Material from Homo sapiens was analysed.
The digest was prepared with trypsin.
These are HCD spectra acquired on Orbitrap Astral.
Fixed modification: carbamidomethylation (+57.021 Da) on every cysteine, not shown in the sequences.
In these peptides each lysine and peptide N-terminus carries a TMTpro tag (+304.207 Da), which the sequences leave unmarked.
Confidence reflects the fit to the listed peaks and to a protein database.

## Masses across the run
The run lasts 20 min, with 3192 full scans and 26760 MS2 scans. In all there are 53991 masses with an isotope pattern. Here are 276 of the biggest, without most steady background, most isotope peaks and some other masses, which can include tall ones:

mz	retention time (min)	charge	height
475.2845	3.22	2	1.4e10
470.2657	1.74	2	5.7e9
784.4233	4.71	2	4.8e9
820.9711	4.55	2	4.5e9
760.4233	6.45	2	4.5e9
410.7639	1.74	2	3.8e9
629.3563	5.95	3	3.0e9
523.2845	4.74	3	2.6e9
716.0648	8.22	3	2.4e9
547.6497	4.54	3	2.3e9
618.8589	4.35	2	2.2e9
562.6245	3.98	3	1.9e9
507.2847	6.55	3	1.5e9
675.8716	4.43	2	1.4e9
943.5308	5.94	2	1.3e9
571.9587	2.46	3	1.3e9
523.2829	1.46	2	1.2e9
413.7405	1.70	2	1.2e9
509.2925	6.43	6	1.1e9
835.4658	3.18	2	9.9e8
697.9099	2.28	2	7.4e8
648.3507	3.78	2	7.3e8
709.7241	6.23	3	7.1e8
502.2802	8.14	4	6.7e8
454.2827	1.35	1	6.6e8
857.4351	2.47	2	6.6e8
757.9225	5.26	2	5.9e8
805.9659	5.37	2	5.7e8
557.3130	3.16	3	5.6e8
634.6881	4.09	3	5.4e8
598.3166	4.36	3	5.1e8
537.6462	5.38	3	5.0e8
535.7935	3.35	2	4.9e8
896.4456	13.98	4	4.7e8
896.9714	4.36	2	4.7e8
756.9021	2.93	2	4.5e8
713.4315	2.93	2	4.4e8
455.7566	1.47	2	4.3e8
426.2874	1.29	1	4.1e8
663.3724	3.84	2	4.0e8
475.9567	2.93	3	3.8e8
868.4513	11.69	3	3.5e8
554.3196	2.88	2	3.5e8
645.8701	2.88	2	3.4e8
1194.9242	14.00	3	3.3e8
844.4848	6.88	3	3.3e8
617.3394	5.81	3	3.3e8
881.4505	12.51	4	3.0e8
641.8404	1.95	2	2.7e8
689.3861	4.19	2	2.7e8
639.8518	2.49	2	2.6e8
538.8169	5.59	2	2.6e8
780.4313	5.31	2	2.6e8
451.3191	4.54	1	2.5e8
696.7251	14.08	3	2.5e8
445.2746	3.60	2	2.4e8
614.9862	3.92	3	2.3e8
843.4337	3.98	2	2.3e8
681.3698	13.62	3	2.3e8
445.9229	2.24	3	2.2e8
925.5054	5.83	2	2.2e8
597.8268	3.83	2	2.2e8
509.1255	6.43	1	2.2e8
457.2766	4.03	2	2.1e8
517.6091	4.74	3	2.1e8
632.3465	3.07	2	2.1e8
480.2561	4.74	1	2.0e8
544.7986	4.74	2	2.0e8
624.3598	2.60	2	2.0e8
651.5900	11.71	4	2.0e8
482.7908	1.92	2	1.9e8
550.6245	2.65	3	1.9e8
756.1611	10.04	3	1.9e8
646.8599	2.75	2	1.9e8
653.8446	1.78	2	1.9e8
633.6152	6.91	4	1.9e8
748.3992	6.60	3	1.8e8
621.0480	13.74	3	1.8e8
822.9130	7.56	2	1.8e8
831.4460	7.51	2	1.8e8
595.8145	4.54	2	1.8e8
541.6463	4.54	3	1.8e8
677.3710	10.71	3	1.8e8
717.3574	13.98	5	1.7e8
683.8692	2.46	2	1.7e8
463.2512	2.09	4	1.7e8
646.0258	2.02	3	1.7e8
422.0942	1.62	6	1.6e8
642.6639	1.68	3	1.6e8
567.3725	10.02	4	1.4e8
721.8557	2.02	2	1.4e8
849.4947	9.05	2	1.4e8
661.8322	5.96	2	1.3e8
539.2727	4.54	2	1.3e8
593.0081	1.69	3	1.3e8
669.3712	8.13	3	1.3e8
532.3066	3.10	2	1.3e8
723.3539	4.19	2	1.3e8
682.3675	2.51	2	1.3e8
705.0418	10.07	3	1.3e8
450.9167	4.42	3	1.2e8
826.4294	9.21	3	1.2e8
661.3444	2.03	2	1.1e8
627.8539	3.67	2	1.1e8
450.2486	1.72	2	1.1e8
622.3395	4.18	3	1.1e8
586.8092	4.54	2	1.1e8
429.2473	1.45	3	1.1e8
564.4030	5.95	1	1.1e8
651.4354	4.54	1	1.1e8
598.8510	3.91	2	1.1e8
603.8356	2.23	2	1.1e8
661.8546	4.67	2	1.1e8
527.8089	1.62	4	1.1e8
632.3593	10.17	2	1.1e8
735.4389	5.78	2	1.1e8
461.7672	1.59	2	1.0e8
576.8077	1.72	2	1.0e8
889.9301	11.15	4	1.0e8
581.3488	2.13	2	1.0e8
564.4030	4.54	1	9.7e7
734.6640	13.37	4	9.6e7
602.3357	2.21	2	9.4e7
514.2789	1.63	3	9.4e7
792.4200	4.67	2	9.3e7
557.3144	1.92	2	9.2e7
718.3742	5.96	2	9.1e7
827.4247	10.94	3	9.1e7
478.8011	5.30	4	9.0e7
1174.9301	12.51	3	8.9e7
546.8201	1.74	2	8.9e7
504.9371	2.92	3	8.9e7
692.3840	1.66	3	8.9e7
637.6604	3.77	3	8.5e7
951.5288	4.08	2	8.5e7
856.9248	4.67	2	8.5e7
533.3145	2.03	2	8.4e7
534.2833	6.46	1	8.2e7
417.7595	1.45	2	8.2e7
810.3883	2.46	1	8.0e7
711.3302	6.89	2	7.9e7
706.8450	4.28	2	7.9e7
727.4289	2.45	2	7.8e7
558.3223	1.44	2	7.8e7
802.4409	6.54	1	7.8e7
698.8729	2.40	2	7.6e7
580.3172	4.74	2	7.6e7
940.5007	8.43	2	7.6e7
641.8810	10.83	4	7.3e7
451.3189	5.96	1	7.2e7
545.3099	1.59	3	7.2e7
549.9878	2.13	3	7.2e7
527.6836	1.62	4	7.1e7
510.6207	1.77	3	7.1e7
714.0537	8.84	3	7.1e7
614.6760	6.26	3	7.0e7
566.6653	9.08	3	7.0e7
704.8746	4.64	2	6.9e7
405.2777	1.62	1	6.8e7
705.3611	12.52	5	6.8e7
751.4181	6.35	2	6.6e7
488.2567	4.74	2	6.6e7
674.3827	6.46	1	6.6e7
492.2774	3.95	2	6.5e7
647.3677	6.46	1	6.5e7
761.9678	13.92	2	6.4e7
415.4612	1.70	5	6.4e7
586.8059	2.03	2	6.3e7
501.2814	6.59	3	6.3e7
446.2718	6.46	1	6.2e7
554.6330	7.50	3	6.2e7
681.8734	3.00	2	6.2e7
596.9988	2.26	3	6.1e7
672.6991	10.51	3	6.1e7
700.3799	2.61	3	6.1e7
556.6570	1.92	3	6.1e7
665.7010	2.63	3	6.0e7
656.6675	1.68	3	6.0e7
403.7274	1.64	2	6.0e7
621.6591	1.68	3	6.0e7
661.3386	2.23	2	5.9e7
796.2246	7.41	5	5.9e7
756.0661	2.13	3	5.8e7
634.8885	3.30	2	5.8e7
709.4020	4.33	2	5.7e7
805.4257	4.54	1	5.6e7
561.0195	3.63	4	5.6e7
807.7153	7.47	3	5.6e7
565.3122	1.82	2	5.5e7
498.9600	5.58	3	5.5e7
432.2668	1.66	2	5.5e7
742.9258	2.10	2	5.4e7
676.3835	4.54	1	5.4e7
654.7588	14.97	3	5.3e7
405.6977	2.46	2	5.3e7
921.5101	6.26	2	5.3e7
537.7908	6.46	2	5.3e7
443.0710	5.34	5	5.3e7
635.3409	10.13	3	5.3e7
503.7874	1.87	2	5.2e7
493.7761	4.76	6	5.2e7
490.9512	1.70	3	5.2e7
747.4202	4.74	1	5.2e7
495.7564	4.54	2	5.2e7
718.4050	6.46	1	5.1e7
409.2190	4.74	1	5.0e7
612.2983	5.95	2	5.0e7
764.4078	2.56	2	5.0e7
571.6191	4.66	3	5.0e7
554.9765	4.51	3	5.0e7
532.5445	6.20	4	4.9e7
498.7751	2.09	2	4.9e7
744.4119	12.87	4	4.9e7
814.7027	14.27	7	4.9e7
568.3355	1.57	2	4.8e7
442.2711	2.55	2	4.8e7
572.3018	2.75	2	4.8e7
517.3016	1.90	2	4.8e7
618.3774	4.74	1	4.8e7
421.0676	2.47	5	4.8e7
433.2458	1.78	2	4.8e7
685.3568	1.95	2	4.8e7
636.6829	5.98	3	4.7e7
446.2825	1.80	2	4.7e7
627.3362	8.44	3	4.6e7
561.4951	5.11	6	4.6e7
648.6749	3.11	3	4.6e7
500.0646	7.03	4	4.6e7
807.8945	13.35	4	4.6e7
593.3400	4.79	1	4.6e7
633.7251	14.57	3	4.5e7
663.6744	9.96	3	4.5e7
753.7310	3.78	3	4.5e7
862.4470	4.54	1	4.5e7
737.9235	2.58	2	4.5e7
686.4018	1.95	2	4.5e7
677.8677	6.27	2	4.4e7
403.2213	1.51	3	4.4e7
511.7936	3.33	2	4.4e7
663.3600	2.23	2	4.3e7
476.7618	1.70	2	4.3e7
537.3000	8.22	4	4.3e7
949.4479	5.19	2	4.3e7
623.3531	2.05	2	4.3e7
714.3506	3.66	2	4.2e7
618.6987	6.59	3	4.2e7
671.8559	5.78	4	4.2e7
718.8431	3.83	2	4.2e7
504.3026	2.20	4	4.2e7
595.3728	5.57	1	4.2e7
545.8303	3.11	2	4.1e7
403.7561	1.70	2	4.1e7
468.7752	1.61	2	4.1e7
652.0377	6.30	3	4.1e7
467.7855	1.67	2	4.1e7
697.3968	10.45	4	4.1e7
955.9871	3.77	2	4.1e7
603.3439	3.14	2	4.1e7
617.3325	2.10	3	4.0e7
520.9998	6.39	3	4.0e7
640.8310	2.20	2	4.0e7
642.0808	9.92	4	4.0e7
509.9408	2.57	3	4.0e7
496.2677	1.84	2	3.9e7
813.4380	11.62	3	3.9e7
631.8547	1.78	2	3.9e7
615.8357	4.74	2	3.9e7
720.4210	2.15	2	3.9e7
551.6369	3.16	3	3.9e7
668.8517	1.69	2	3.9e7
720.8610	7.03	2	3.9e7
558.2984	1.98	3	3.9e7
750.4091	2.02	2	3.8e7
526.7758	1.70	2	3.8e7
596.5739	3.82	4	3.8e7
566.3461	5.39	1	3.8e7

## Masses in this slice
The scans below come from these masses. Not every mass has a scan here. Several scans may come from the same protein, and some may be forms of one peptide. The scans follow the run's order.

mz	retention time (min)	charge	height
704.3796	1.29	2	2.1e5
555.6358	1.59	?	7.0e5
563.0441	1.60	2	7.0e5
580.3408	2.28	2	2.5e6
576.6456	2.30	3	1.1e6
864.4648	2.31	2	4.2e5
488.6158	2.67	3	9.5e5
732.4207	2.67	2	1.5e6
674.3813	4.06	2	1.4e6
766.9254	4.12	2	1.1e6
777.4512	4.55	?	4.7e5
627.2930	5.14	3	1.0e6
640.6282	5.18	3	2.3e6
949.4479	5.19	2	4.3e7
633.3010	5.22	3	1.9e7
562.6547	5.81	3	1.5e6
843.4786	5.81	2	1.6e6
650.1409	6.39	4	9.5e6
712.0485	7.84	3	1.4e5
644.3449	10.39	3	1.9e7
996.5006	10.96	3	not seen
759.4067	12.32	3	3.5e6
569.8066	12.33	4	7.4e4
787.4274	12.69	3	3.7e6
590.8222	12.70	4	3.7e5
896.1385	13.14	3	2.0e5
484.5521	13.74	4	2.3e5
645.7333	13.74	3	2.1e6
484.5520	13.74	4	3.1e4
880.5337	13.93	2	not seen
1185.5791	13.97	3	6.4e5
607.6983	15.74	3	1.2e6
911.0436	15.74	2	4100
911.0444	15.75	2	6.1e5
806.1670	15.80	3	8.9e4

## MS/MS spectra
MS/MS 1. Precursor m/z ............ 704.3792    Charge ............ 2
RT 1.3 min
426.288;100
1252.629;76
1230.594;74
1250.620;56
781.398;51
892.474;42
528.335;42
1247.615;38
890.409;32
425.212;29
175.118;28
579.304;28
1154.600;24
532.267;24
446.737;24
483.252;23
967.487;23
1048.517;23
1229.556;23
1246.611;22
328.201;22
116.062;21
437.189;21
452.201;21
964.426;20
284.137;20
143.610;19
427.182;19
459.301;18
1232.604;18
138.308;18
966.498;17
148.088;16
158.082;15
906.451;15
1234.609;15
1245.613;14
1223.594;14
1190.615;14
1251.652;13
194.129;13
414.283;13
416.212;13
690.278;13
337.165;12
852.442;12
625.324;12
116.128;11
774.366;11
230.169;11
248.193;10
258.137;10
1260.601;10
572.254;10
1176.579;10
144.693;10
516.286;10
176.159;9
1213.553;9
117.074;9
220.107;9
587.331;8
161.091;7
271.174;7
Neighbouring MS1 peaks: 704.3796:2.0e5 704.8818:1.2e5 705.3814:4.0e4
Suggested sequence: HNAHGAGNGLR
Match probability: 99%
Ions assigned:
y1	175.118
y2-NH3	271.174
y3-NH3	328.201
a1	414.283
b6^2+	446.737
y5	516.286
b8^2+	532.267
y6	587.331
y8	781.398
y9	852.442
b6	892.474
y10	966.498

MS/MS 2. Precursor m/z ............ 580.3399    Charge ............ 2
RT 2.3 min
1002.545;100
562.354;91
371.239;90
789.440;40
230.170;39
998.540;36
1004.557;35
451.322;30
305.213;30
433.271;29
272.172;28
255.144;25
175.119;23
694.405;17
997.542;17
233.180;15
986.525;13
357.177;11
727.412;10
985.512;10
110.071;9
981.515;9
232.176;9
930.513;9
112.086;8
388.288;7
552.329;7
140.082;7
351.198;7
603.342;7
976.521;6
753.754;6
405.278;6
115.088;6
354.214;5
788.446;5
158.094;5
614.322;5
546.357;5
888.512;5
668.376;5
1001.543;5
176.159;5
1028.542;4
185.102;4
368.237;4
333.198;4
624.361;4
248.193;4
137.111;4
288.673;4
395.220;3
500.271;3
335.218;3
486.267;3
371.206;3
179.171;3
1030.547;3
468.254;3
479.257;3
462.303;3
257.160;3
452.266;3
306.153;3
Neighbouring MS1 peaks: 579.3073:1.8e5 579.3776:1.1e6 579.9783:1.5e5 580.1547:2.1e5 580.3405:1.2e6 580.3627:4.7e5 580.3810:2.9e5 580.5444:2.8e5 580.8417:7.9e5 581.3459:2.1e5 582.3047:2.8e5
Suggested sequence: QLQDVPR
Match probability: 99%
Ions assigned:
immonium R-NH3	112.086
y1-NH3	158.094
y1	175.119
y2-NH3	255.144
y2	272.172
cleaved tag	305.213
y3-NH3	354.214
internal LQD	357.177
y3	371.239
a1	405.278
b1	433.271
y4-H2O	468.254
y4	486.267
b2	546.357
y5	614.322
y6	727.412
b4	789.440
b5	888.512

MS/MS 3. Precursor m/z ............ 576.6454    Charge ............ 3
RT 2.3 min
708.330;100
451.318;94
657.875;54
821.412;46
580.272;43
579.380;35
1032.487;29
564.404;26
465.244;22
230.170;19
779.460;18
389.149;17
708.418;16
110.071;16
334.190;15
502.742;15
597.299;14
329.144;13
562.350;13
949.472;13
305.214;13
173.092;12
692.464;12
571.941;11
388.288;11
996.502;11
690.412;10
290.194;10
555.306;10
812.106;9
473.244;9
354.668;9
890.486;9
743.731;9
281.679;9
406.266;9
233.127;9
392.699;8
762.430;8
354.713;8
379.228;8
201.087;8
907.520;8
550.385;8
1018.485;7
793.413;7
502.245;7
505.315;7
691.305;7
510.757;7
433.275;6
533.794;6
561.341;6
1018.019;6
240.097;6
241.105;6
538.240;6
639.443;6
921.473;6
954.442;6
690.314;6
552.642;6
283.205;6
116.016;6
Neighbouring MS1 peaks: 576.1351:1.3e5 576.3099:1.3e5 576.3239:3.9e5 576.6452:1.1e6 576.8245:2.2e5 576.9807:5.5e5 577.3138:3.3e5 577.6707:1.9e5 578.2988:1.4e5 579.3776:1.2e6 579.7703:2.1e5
Suggested sequence: CDQLQAEQK
Match probability: 99%
Ions assigned:
internal AE-CO	173.092
internal AE	201.087
y2-NH3^2+	281.679
y2^2+	290.194
cleaved tag	305.214
internal QAE	329.144
y3^2+	354.713
y1	451.318
b1	465.244
y2-NH3	562.350
y2	579.380
b2	580.272
b3-H2O	690.314
y3-H2O	690.412
b3-NH3	691.305
b3	708.330
y3	708.418
y4-NH3	762.430
y4	779.460
a4	793.413
b4	821.412
y5-NH3	890.486
y5	907.520
a5	921.473
b5	949.472

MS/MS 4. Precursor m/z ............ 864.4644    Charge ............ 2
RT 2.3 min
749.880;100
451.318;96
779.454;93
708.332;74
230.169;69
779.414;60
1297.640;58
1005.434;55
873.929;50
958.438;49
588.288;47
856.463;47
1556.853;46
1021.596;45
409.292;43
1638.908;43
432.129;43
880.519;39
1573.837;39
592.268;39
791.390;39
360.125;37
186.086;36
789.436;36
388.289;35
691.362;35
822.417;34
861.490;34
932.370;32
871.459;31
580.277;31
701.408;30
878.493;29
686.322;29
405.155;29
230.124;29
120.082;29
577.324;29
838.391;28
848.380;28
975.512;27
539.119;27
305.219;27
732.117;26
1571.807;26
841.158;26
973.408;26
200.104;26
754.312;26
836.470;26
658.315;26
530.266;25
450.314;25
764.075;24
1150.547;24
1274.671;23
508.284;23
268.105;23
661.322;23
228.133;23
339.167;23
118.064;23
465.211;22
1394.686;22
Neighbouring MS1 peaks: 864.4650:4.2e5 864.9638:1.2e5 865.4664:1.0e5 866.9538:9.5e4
The same neutral mass as scan 3, at another charge and at about the same time. Shared peaks include that scan's b2, b3, y1 and y4.
Suggested sequence: CDQLQAEQK
Match probability: 90%
Ions assigned:
y1	451.318
b2	580.277
b3	708.332
y4	779.454

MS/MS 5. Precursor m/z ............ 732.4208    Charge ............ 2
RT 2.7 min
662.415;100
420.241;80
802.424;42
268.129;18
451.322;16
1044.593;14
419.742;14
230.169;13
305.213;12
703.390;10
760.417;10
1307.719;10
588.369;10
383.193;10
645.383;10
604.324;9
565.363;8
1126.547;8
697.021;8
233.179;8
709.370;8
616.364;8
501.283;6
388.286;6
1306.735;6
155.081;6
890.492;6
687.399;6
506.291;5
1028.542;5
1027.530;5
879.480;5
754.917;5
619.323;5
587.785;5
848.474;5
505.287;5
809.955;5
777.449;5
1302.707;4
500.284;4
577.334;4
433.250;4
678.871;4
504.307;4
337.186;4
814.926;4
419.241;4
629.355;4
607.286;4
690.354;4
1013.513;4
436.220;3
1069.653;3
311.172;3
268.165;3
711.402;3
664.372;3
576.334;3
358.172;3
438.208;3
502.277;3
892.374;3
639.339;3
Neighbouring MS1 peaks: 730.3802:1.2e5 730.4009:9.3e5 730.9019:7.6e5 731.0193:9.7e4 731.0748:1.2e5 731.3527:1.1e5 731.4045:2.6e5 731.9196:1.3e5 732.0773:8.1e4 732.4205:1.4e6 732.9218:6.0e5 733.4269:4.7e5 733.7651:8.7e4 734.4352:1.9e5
Suggested sequence: DPVADPNK
Match probability: 99%
Ions assigned:
internal PVA	268.165
cleaved tag	305.213
internal PVAD	383.193
b1	420.241
y1	451.322
y2	565.363
a3	588.369
b3	616.364
y3-NH3	645.383
y3	662.415
b4	687.399
y4-NH3	760.417
y4	777.449
b5	802.424
y5	848.474
b7	1013.513
y7	1044.593

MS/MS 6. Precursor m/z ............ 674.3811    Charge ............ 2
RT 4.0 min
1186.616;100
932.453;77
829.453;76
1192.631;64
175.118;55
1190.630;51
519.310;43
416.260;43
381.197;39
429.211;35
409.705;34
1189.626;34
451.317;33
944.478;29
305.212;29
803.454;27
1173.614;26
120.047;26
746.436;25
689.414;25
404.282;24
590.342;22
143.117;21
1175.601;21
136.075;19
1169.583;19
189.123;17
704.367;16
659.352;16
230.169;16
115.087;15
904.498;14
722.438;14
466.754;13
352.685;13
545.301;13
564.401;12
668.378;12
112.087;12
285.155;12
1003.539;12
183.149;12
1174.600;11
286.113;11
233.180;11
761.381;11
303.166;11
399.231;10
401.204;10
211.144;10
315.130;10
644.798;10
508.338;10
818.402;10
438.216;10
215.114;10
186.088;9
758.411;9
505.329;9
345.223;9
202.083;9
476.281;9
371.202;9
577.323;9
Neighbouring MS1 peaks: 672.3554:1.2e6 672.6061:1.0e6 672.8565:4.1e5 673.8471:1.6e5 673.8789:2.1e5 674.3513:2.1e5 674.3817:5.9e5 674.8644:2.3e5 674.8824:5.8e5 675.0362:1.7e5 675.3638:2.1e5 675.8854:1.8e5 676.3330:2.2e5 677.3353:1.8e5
Suggested sequence: VDAVGGEALGR
Match probability: 99%
Ions assigned:
immonium R-NH3	112.087
y1	175.118
y2-NH3	215.114
internal AVGG	285.155
cleaved tag	305.212
internal GGEA	315.130
y3	345.223
y8-NH3^2+	371.202
y4-NH3	399.231
b1	404.282
y4	416.260
b2	519.310
y5	545.301
b3	590.342
y7	659.352
b4	689.414
b5	746.436
y8	758.411
b6	803.454
y9	829.453
y10	944.478
b8	1003.539

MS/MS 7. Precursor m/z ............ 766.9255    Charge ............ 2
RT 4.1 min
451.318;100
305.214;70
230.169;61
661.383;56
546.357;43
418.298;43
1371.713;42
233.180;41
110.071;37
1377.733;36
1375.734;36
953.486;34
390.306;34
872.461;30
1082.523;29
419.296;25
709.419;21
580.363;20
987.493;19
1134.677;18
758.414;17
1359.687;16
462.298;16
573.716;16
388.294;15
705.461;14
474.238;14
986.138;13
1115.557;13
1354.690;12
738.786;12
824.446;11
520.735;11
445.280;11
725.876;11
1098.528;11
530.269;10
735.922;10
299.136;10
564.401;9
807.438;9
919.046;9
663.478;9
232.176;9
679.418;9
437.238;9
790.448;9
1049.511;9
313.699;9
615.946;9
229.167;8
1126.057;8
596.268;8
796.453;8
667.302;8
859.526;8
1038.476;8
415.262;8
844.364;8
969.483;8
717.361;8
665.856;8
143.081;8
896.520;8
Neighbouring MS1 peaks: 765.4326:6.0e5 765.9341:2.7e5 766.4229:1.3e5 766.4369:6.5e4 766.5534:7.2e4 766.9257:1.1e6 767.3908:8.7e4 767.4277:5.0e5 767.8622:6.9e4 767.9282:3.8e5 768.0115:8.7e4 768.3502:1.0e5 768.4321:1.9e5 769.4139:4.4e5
Suggested sequence: LQDYEEK
Match probability: 99%
Ions assigned:
cleaved tag	305.214
a1	390.306
b1	418.298
y1	451.318
b2	546.357
y2	580.363
b3	661.383
p-NH3^2+	758.414
a4	796.453
b4	824.446
y4	872.461
b5	953.486
y5-H2O	969.483
y5	987.493
b6	1082.523
y6-NH3	1098.528
y6	1115.557

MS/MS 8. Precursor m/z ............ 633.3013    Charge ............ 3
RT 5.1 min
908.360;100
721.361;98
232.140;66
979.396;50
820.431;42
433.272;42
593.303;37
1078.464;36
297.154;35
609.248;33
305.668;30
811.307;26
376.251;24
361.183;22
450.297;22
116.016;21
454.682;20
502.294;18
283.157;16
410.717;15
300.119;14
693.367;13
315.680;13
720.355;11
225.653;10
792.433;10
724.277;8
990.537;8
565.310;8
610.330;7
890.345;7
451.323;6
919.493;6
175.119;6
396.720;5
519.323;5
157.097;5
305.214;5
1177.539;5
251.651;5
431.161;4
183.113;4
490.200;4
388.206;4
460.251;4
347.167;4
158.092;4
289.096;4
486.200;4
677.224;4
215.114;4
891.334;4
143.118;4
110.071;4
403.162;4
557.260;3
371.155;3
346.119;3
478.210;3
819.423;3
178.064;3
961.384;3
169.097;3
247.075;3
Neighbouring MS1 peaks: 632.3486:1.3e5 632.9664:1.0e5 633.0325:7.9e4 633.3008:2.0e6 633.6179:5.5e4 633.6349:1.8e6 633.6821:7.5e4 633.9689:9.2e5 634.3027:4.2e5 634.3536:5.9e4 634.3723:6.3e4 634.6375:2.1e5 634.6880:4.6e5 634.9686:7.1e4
Suggested sequence: AGCQVVAPSDMMDGR
Match probability: 99%
Ions assigned:
y1-NH3	158.092
internal AP	169.097
y1	175.119
y2-NH3	215.114
y2	232.140
internal DM	247.075
internal CQ	289.096
internal PSD	300.119
cleaved tag	305.214
internal GCQ	346.119
y3	347.167
internal APSD	371.155
b1	376.251
internal PSDM	431.161
b2	433.272
y8^2+	454.682
y4	478.210
y9^2+	490.200
a3	565.310
b3	593.303
y5	609.248
internal PSDMMD	677.224
a4	693.367
b4	721.361
y6	724.277
a5	792.433
y7	811.307
b5	820.431
y8-H2O	890.345
y8-NH3	891.334
y8	908.360
b6	919.493
y9-H2O	961.384
y9	979.396
b7	990.537
y10	1078.464
y11	1177.539

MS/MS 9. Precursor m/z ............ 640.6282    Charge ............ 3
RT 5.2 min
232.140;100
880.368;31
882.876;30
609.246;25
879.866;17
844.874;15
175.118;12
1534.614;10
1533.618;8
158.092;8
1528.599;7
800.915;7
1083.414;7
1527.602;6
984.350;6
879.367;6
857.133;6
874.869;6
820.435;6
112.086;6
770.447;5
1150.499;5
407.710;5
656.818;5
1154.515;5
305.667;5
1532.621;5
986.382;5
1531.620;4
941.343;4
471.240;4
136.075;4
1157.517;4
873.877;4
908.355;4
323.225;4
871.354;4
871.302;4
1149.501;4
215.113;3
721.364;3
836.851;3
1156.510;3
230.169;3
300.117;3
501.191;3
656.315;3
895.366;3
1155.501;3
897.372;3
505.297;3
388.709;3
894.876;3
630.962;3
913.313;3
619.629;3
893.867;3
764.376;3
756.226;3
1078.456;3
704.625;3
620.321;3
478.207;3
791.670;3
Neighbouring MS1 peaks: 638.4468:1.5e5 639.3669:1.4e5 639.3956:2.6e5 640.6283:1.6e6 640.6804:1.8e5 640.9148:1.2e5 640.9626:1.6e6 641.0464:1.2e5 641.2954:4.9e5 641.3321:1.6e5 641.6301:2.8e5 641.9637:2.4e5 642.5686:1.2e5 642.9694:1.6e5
Compared with scan 8, this peptide measures about 21.98 Da heavier. Recurring here: that scan's b4, b5, y1, y2, y4 and y5. Shifted by that mass, divided by the ion's charge: that scan's y9^2+ to 501.191.
Suggested sequence: AGCQVVAPSDMMDGR plus a sodium ion in place of a proton (+21.982 Da), site not determined
Match probability: 90%
Ions assigned:
immonium R-NH3	112.086
y1-NH3	158.092
y1	175.118
y2-NH3	215.113
y2	232.140
y4	478.207
y9^2+	501.191
y5	609.246
b4	721.364
b5	820.435
y8-NH3	913.313
y9-NH3	984.350
y10-NH3	1083.414
y14-NH3	1527.602
y14-NH3 13C	1528.599

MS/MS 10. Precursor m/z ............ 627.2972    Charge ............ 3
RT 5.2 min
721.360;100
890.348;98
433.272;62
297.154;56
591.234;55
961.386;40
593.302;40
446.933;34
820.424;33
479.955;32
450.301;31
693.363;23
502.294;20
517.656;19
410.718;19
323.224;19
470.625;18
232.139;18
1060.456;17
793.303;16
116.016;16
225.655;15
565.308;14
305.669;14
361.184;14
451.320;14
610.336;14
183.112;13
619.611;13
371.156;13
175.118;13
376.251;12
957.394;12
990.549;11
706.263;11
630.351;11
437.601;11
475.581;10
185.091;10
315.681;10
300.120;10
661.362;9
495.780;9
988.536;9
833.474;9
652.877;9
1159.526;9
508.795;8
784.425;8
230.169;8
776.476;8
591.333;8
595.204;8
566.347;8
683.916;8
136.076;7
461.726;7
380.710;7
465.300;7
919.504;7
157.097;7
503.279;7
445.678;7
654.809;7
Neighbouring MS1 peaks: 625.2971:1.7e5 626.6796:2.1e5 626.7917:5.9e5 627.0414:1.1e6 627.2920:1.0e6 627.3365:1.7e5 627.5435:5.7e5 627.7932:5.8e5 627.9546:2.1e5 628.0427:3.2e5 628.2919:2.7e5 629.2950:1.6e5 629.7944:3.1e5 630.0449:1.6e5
Against scan 8, the neutral mass is about 18.01 Da lighter. Recurring here: that scan's b2, b3, b4, b5, b6, b7, y1 and y2. Shifted by that mass, divided by the ion's charge: scan 8's y5 to 591.234, y6 to 706.263, y7 to 793.303, y8 to 890.348, y8^2+ to 445.678.
Suggested sequence: AGCQVVAPSDMMD[Dehydrated]GR
Match probability: 85%
Could also be: none of these, 15%
Ions assigned:
internal PS-CO	157.097
y1	175.118
internal PS	185.091
y2	232.139
internal PSD	300.120
internal APSD	371.156
b1	376.251
b2	433.272
y8^2+	445.678
a3	565.308
y5	591.234
b3	593.302
a4	693.363
y6	706.263
b4	721.360
y7	793.303
b5	820.424
y8	890.348
b6	919.504
y9	961.386
b7	990.549
y10	1060.456
y11	1159.526

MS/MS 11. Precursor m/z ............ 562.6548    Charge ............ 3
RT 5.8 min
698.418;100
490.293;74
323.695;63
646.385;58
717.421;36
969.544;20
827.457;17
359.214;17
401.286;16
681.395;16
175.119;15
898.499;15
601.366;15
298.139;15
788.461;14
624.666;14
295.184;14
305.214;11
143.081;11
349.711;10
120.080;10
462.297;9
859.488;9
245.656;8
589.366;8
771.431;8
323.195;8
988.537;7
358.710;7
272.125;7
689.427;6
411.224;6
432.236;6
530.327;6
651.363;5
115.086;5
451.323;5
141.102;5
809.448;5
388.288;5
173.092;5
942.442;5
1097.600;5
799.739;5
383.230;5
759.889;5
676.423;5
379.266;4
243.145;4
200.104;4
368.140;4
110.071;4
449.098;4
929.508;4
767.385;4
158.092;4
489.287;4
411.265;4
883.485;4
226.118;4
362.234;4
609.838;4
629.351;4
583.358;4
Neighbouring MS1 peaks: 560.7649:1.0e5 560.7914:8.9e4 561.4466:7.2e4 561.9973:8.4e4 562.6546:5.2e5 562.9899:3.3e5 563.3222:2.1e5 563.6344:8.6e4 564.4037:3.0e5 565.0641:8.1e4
Suggested sequence: GQVGAAAEPAELIR
Match probability: 99%
Ions assigned:
internal AA-CO	115.086
internal AA	143.081
y1-NH3	158.092
y1	175.119
internal GAA	200.104
internal AAE	272.125
internal AEP	298.139
cleaved tag	305.214
y6^2+	349.711
b1	362.234
y3	401.286
internal PAEL	411.224
a2	462.297
b2	490.293
y4	530.327
y5-H2O	583.358
b3	589.366
y5	601.366
b4-NH3	629.351
b4	646.385
y6-NH3	681.395
a5	689.427
y6	698.418
b5	717.421
b6-NH3	771.431
b6	788.461
y7-H2O	809.448
y7	827.457
b7	859.488
y8	898.499
y9	969.544
b8	988.537
y11	1097.600

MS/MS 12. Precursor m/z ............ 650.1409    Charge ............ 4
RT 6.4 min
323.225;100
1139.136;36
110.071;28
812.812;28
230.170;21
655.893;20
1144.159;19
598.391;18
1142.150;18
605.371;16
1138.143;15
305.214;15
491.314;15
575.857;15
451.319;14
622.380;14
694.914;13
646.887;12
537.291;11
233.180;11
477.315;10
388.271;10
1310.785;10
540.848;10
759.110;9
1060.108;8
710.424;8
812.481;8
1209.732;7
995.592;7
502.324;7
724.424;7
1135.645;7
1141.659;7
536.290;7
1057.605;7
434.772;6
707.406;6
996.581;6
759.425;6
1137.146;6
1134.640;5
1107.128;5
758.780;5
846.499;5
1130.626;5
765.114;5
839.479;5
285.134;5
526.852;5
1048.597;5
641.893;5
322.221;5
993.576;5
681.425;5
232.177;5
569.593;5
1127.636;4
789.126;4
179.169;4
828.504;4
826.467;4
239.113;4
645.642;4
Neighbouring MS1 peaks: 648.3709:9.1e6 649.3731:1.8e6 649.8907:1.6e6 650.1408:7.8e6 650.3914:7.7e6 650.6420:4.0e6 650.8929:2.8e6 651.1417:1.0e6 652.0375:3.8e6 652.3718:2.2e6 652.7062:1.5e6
Suggested sequence: KFPVTEN[Ammonia-loss]SKGYK
Match probability: 25%
Could also be: none of these, 75%
Ions assigned:
y1	451.319
b3^2+	491.314
b4^2+	540.848
p-H2O^4+	645.642
b6-H2O^2+	646.887
b6^2+	655.893
y8^2+	759.425
b6	1310.785

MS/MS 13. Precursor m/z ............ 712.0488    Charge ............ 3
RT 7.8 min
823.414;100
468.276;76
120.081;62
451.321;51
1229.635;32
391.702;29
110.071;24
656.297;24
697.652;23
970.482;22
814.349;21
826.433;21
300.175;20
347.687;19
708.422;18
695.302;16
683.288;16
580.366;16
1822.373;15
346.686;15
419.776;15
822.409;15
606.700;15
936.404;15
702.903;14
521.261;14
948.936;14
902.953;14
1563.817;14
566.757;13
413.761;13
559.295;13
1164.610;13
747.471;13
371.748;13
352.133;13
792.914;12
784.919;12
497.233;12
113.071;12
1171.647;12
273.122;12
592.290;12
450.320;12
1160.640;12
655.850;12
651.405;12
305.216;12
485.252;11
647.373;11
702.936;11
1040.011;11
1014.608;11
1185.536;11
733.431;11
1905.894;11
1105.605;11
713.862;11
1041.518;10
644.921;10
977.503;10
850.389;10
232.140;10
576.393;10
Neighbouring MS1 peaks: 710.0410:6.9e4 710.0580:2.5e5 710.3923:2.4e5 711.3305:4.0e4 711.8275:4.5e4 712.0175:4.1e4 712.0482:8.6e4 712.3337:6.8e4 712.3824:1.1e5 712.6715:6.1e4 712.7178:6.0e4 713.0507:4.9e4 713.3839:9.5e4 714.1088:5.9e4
Suggested sequence: YPEEFALRDQ[Deamidated]EK
Match probability: 55%
Could also be: YPEEFALRDQEK with an M+1 precursor, 30%
Either deamidation, or the instrument picked a heavier isotope.
Ions assigned, taking the likeliest candidate:
immonium F	120.081
cleaved tag	305.216
y1	451.321
b1	468.276
y2	580.366
b8^2+	655.850
b4	823.414
b5	970.482
b6	1041.518

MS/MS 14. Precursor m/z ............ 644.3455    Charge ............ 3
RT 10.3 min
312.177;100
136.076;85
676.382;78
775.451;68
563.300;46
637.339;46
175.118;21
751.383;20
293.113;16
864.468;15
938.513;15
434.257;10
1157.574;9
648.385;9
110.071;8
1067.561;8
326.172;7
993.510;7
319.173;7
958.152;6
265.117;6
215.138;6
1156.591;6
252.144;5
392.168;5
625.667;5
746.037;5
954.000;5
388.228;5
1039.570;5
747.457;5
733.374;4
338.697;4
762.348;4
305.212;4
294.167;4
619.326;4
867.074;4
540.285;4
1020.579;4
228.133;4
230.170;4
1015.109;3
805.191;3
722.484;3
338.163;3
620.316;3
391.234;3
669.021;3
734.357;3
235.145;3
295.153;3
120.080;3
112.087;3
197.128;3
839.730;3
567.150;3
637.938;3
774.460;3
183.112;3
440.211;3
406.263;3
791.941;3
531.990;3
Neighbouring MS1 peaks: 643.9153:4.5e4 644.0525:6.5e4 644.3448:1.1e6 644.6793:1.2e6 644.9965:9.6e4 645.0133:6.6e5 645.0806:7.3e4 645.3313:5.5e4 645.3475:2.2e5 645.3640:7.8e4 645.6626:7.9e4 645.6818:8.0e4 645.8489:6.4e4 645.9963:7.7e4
Suggested sequence: EELVYELNPLDHR
Match probability: 99%
Ions assigned:
immonium H	110.071
immonium R-NH3	112.087
immonium Y	136.076
y1	175.118
internal LN	228.133
internal YE-CO	265.117
internal YE	293.113
y2-H2O	294.167
y2-NH3	295.153
cleaved tag	305.212
y2	312.177
y5^2+	319.173
internal PLD	326.172
a1	406.263
b1	434.257
internal NPLD	440.211
y4	540.285
b2	563.300
y5-H2O	619.326
y5-NH3	620.316
y5	637.339
a3	648.385
b3	676.382
y6-H2O	733.374
y6-NH3	734.357
a4	747.457
y6	751.383
b4	775.451
y7	864.468
b5	938.513
y8	993.510
b6	1067.561

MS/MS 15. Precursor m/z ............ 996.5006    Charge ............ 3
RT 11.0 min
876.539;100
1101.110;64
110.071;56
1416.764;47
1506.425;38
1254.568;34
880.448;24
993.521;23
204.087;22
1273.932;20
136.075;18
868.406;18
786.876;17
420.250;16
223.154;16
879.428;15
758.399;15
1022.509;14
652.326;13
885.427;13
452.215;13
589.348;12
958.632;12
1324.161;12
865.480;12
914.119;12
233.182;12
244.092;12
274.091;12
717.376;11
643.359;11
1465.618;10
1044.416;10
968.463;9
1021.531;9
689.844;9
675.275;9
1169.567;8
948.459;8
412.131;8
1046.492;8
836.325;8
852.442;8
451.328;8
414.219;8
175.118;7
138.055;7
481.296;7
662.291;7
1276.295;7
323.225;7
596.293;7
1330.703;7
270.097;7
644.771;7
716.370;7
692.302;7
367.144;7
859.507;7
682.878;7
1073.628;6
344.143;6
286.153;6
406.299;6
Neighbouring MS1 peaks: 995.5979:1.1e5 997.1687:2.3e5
Suggested sequence: EDPAYLHYYDPAGAEDPLGAIHLR
Match probability: 90%
Ions assigned:
immonium H	110.071
immonium Y	136.075
y1	175.118
internal PLGAIH	589.348
b4	717.376
a5	852.442
y8-NH3	859.507
y8	876.539
b5	880.448
b6	993.521
y14	1416.764

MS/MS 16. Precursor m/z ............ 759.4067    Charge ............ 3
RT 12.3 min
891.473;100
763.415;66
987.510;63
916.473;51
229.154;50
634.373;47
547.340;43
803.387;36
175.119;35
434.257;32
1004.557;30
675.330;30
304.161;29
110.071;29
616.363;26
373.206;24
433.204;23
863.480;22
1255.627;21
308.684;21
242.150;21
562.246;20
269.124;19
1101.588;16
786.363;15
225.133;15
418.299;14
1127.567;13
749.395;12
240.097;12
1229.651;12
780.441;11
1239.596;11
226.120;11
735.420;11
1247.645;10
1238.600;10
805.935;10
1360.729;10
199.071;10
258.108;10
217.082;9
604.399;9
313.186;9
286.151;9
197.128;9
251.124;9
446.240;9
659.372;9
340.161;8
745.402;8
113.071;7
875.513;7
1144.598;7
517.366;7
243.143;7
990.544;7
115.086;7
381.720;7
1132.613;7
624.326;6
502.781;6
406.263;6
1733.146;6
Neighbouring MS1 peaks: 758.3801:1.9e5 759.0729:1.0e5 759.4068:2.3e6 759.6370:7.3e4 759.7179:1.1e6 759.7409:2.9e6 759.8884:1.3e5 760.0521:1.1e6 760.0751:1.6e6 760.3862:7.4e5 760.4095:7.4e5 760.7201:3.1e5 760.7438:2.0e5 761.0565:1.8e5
Suggested sequence: ELSEQIQR[Deamidated]ALQLEEER
Match probability: 90%
Ions assigned:
y1	175.119
internal SE-H2O	199.071
internal SE	217.082
internal EQ-H2O	240.097
internal QI	242.150
internal EQ	258.108
y2-H2O	286.151
y2	304.161
internal ALQ	313.186
a1	406.263
y3	433.204
b1	434.257
b2	547.340
y4	562.246
b3-H2O	616.363
b3	634.373
y5	675.330
a4	735.420
b4-H2O	745.402
b4	763.415
y6-NH3	786.363
y6	803.387
a5	863.480
b5	891.473
y7	916.473
y8	987.510
b6	1004.557
y9-NH3	1127.567
b7	1132.613
y9	1144.598
y10-NH3	1255.627
b9	1360.729

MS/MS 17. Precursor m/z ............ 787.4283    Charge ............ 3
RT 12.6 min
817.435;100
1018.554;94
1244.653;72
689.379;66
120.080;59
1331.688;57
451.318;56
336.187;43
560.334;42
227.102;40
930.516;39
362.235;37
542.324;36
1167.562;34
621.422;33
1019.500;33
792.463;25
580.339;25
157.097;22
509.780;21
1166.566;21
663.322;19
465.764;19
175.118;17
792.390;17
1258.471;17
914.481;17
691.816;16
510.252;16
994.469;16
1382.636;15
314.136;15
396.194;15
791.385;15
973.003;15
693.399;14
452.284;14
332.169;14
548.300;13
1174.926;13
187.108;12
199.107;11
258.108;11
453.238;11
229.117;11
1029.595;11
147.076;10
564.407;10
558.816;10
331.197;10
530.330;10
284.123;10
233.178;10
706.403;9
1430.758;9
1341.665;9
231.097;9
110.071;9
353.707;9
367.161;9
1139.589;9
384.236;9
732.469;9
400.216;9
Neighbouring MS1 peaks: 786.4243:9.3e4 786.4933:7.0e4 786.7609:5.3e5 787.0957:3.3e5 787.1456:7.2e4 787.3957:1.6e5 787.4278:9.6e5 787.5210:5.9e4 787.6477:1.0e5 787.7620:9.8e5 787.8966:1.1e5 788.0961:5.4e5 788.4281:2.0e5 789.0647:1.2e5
Suggested sequence: GPTEQLVSPEPEVYEILR
Match probability: 99%
Ions assigned:
y1	175.118
internal VS	187.108
internal PT	199.107
internal PE	227.102
internal EV	229.117
internal TE	231.097
internal EQ	258.108
internal SPE	314.136
b1	362.235
y8^2+	509.780
y4	530.330
b3-H2O	542.324
b3	560.334
b4	689.379
y5	693.399
y6	792.463
b5	817.435
b6	930.516
y8	1018.554
b7	1029.595
y10	1244.653
y11	1331.688
y12	1430.758

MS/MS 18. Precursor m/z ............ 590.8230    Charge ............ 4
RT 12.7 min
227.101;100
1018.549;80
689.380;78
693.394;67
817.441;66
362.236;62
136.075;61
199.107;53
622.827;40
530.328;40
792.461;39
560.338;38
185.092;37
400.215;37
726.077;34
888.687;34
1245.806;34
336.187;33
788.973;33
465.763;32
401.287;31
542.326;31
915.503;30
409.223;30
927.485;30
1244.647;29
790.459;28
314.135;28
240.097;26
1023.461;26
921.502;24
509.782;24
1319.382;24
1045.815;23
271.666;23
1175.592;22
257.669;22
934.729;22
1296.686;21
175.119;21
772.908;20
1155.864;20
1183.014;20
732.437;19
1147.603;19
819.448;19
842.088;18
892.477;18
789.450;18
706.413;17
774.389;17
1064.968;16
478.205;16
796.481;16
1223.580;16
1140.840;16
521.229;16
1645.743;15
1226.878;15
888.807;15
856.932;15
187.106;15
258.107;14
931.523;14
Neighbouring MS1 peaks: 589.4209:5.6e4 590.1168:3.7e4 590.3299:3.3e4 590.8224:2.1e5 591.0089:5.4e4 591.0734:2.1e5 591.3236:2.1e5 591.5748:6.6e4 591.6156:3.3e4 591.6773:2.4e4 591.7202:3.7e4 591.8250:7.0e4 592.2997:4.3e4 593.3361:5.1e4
The same neutral mass as scan 17, in a different charge state and at about the same time. Shared peaks include that scan's b5, y1, y4, y5, y6, y8, y8^2+ and y10.
Suggested sequence: GPTEQLVSPEPEVYEILR
Match probability: 99%
Ions assigned:
immonium Y	136.075
y1	175.119
internal SPE	314.135
b1	362.236
y3	401.287
y8^2+	509.782
y4	530.328
b3-H2O	542.326
b3	560.338
y10^2+	622.827
b4	689.380
y5	693.394
y6	792.461
b5	817.441
y7	921.502
y8	1018.549
y9	1147.603
y10	1244.647

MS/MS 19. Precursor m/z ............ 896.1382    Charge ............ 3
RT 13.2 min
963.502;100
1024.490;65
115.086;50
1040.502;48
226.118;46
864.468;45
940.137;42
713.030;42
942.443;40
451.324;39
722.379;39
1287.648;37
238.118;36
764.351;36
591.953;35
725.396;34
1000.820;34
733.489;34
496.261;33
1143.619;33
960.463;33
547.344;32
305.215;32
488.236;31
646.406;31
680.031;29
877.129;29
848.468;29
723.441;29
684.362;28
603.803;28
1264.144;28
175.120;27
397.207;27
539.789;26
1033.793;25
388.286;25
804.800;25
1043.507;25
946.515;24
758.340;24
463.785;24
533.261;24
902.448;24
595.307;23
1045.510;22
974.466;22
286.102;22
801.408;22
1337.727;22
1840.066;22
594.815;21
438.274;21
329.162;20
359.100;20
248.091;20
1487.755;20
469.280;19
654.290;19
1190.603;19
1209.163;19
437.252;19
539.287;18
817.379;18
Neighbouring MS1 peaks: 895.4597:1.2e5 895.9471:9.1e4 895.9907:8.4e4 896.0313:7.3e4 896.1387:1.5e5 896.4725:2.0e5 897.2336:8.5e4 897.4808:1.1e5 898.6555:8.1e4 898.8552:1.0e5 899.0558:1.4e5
Suggested sequence: LEVSDDPQVLAVAAHDVGEYVR
Match probability: 90%
Ions assigned:
y1	175.120
cleaved tag	305.215
y3	437.252
b2	547.344
b3	646.406
y6	722.379
b5	848.468
b6	963.502
y8	974.466
y9	1045.510

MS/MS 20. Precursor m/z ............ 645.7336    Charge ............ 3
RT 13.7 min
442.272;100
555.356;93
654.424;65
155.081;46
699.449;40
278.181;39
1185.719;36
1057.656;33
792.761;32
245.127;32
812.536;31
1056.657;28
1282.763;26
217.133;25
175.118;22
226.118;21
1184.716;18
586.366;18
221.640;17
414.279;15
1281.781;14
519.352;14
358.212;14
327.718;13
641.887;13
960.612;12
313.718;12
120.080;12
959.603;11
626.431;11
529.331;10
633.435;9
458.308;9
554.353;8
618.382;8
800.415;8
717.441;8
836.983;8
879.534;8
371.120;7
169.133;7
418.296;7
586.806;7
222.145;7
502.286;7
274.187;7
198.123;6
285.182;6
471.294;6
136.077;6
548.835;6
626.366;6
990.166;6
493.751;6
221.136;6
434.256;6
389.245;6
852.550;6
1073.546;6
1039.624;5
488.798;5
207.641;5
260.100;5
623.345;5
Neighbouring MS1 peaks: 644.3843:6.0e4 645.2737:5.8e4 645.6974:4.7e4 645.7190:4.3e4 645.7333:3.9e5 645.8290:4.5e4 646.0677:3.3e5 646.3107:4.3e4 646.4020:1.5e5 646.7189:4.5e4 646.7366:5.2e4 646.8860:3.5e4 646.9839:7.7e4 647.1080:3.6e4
Suggested sequence: HLVPGAPFLLQALVR
Match probability: 99%
Ions assigned:
immonium F	120.080
internal PG	155.081
y1	175.118
internal PF-CO	217.133
b1^2+	221.640
internal PGA	226.118
internal PF	245.127
y2	274.187
b2^2+	278.181
b3^2+	327.718
internal PFL	358.212
a1	414.279
b1	442.272
y4	458.308
internal PFLL	471.294
b7^2+	488.798
b2	555.356
y5	586.366
a3	626.431
b3	654.424
y6	699.449
y7	812.536
b6	879.534
y8	959.603
y8 13C	960.612
y9-NH3	1039.624
y9	1056.657
y9 13C	1057.656
y11	1184.716

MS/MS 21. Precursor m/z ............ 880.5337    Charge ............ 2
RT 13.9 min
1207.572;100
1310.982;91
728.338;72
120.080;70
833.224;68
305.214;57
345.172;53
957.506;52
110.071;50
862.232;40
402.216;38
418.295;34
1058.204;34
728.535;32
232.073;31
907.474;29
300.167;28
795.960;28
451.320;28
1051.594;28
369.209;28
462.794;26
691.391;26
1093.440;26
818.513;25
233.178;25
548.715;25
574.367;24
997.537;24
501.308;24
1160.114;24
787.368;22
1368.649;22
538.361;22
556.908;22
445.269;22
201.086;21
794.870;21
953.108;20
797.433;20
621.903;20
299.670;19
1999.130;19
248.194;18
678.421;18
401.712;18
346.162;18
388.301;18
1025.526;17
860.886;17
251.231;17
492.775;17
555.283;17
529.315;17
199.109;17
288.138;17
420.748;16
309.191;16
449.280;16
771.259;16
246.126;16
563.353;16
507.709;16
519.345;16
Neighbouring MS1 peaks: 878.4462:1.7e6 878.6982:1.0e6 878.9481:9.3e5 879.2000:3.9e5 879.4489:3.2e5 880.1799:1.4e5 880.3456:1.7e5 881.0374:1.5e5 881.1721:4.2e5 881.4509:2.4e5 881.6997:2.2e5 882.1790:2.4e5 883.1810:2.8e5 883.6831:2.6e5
Suggested sequence: LTWLYQLSK
Match probability: 90%
Ions assigned:
cleaved tag	305.214
b1	418.295
y1	451.320
b2	519.345
y2	538.361
b4	818.513

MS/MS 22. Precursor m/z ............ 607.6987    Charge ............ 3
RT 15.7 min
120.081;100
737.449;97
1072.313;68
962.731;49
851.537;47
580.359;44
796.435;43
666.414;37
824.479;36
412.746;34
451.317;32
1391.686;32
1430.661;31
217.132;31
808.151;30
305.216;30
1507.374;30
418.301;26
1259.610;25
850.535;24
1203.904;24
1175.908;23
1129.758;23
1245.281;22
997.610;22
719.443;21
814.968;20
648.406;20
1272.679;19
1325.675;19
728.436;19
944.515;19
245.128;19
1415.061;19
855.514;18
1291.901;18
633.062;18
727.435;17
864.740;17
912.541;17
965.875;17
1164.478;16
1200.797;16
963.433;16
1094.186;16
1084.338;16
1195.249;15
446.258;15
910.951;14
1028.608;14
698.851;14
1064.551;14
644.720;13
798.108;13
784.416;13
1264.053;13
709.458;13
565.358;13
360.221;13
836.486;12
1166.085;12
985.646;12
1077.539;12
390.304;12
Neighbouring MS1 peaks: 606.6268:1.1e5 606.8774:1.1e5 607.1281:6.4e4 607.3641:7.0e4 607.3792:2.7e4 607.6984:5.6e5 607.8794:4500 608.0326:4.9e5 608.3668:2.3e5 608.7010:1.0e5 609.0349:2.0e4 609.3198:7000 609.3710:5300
Suggested sequence: LFTALFPFEK
Match probability: 99%
Ions assigned:
immonium F	120.081
cleaved tag	305.216
a1	390.304
y4^2+	412.746
b1	418.301
y1	451.317
b2	565.358
y2	580.359
b3-H2O	648.406
b3	666.414
a4	709.458
b4-H2O	719.443
y3	727.435
b4	737.449
y4	824.479
b5	850.535
b6	997.610

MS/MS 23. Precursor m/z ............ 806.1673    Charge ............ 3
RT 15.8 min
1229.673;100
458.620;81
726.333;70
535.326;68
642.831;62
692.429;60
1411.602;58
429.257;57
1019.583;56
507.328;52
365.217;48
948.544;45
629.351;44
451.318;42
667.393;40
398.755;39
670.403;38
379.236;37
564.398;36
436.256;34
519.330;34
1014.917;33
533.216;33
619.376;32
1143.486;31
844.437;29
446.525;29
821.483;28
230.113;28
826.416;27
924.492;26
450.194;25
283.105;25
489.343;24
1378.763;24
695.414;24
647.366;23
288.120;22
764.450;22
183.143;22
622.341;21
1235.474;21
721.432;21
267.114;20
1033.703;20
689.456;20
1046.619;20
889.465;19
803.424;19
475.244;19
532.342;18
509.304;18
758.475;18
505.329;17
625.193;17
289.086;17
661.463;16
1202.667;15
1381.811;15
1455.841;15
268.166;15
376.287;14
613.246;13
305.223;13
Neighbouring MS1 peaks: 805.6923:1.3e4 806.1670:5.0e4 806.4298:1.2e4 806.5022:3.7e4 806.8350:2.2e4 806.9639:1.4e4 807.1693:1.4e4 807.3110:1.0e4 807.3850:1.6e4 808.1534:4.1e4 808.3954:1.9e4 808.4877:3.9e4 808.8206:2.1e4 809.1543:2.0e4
Suggested sequence: ALSLCVALPPGLAVSVLK
Match probability: 90%
Ions assigned:
y1	451.318
b2	489.343
y2	564.398
b4	689.456
b6	948.544
b7	1019.583
y7	1033.703

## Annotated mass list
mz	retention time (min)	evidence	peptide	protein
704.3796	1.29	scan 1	HNAHGAGNGLR	PPM1B
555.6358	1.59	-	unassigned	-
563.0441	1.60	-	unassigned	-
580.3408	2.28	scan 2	QLQDVPR	C4A (or a close relative)
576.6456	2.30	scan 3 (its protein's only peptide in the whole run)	CDQLQAEQK	TAX1BP1 (rests on one peptide)
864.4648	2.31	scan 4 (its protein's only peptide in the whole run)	CDQLQAEQK	TAX1BP1 (rests on one peptide)
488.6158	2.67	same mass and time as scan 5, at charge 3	DPVADPNK	NAMPT
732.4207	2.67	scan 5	DPVADPNK	NAMPT
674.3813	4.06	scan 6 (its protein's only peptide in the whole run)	VDAVGGEALGR	HBD (or a close relative) (rests on one peptide)
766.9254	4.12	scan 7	LQDYEEK	EZR
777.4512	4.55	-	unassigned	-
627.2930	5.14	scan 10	AGCQVVAPSDMMD[Dehydrated]GR	ALAD
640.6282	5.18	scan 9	AGCQVVAPSDMMDGR and a sodium ion in place of a proton (+21.982 Da), position not fixed by the fragments	ALAD
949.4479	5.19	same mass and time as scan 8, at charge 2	AGCQVVAPSDMMDGR	ALAD
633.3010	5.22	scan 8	AGCQVVAPSDMMDGR	ALAD
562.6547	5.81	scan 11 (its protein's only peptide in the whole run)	GQVGAAAEPAELIR	TTC9 (rests on one peptide)
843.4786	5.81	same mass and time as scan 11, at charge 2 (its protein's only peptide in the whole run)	GQVGAAAEPAELIR	TTC9 (rests on one peptide)
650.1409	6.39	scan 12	KFPVTEN[Ammonia-loss]SKGYK (only a guess)	NAMPT, if the peptide is right
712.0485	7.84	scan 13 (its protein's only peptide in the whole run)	YPEEFALRDQ[Deamidated]EK (uncertain)	PFKFB2 (rests on one peptide)
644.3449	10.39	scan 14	EELVYELNPLDHR	C4A (or a close relative)
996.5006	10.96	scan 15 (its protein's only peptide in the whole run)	EDPAYLHYYDPAGAEDPLGAIHLR	PLEK (rests on one peptide)
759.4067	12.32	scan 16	ELSEQIQR[Deamidated]ALQLEEER	EZR
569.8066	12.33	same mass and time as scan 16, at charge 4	ELSEQIQR[Deamidated]ALQLEEER	EZR
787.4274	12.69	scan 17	GPTEQLVSPEPEVYEILR	PPM1B
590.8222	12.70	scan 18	GPTEQLVSPEPEVYEILR	PPM1B
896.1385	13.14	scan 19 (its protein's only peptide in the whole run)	LEVSDDPQVLAVAAHDVGEYVR	ATP6V1H (rests on one peptide)
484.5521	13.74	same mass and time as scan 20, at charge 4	HLVPGAPFLLQALVR	C4A (or a close relative)
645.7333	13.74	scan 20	HLVPGAPFLLQALVR	C4A (or a close relative)
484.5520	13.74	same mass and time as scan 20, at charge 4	HLVPGAPFLLQALVR	C4A (or a close relative)
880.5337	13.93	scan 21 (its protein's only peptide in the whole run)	LTWLYQLSK	CUL1 (rests on one peptide)
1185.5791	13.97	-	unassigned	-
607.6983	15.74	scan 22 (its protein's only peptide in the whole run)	LFTALFPFEK	ITGAM (rests on one peptide)
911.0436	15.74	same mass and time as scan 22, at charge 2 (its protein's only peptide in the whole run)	LFTALFPFEK	ITGAM (rests on one peptide)
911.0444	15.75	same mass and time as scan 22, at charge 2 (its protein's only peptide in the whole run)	LFTALFPFEK	ITGAM (rests on one peptide)
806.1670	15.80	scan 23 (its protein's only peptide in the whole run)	ALSLCVALPPGLAVSVLK	MMS19 (rests on one peptide)

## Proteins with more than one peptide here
- Scans 1, 17 and 18: 2 peptides of Protein phosphatase 1B (PPM1B, O75688). These scans cover residues 13-23 and 214-231 of its 479 residues.
- Scans 2, 14 and 20: 3 peptides of Complement C4-A (C4A, P0C0L4). These scans cover residues 42-48, 377-391 and 942-954 of its 1744 residues. Each could also come from a close relative.
- Scans 7 and 16: 2 peptides of Ezrin (EZR, P15311). These scans cover residues 351-357 and 364-379 of its 586 residues.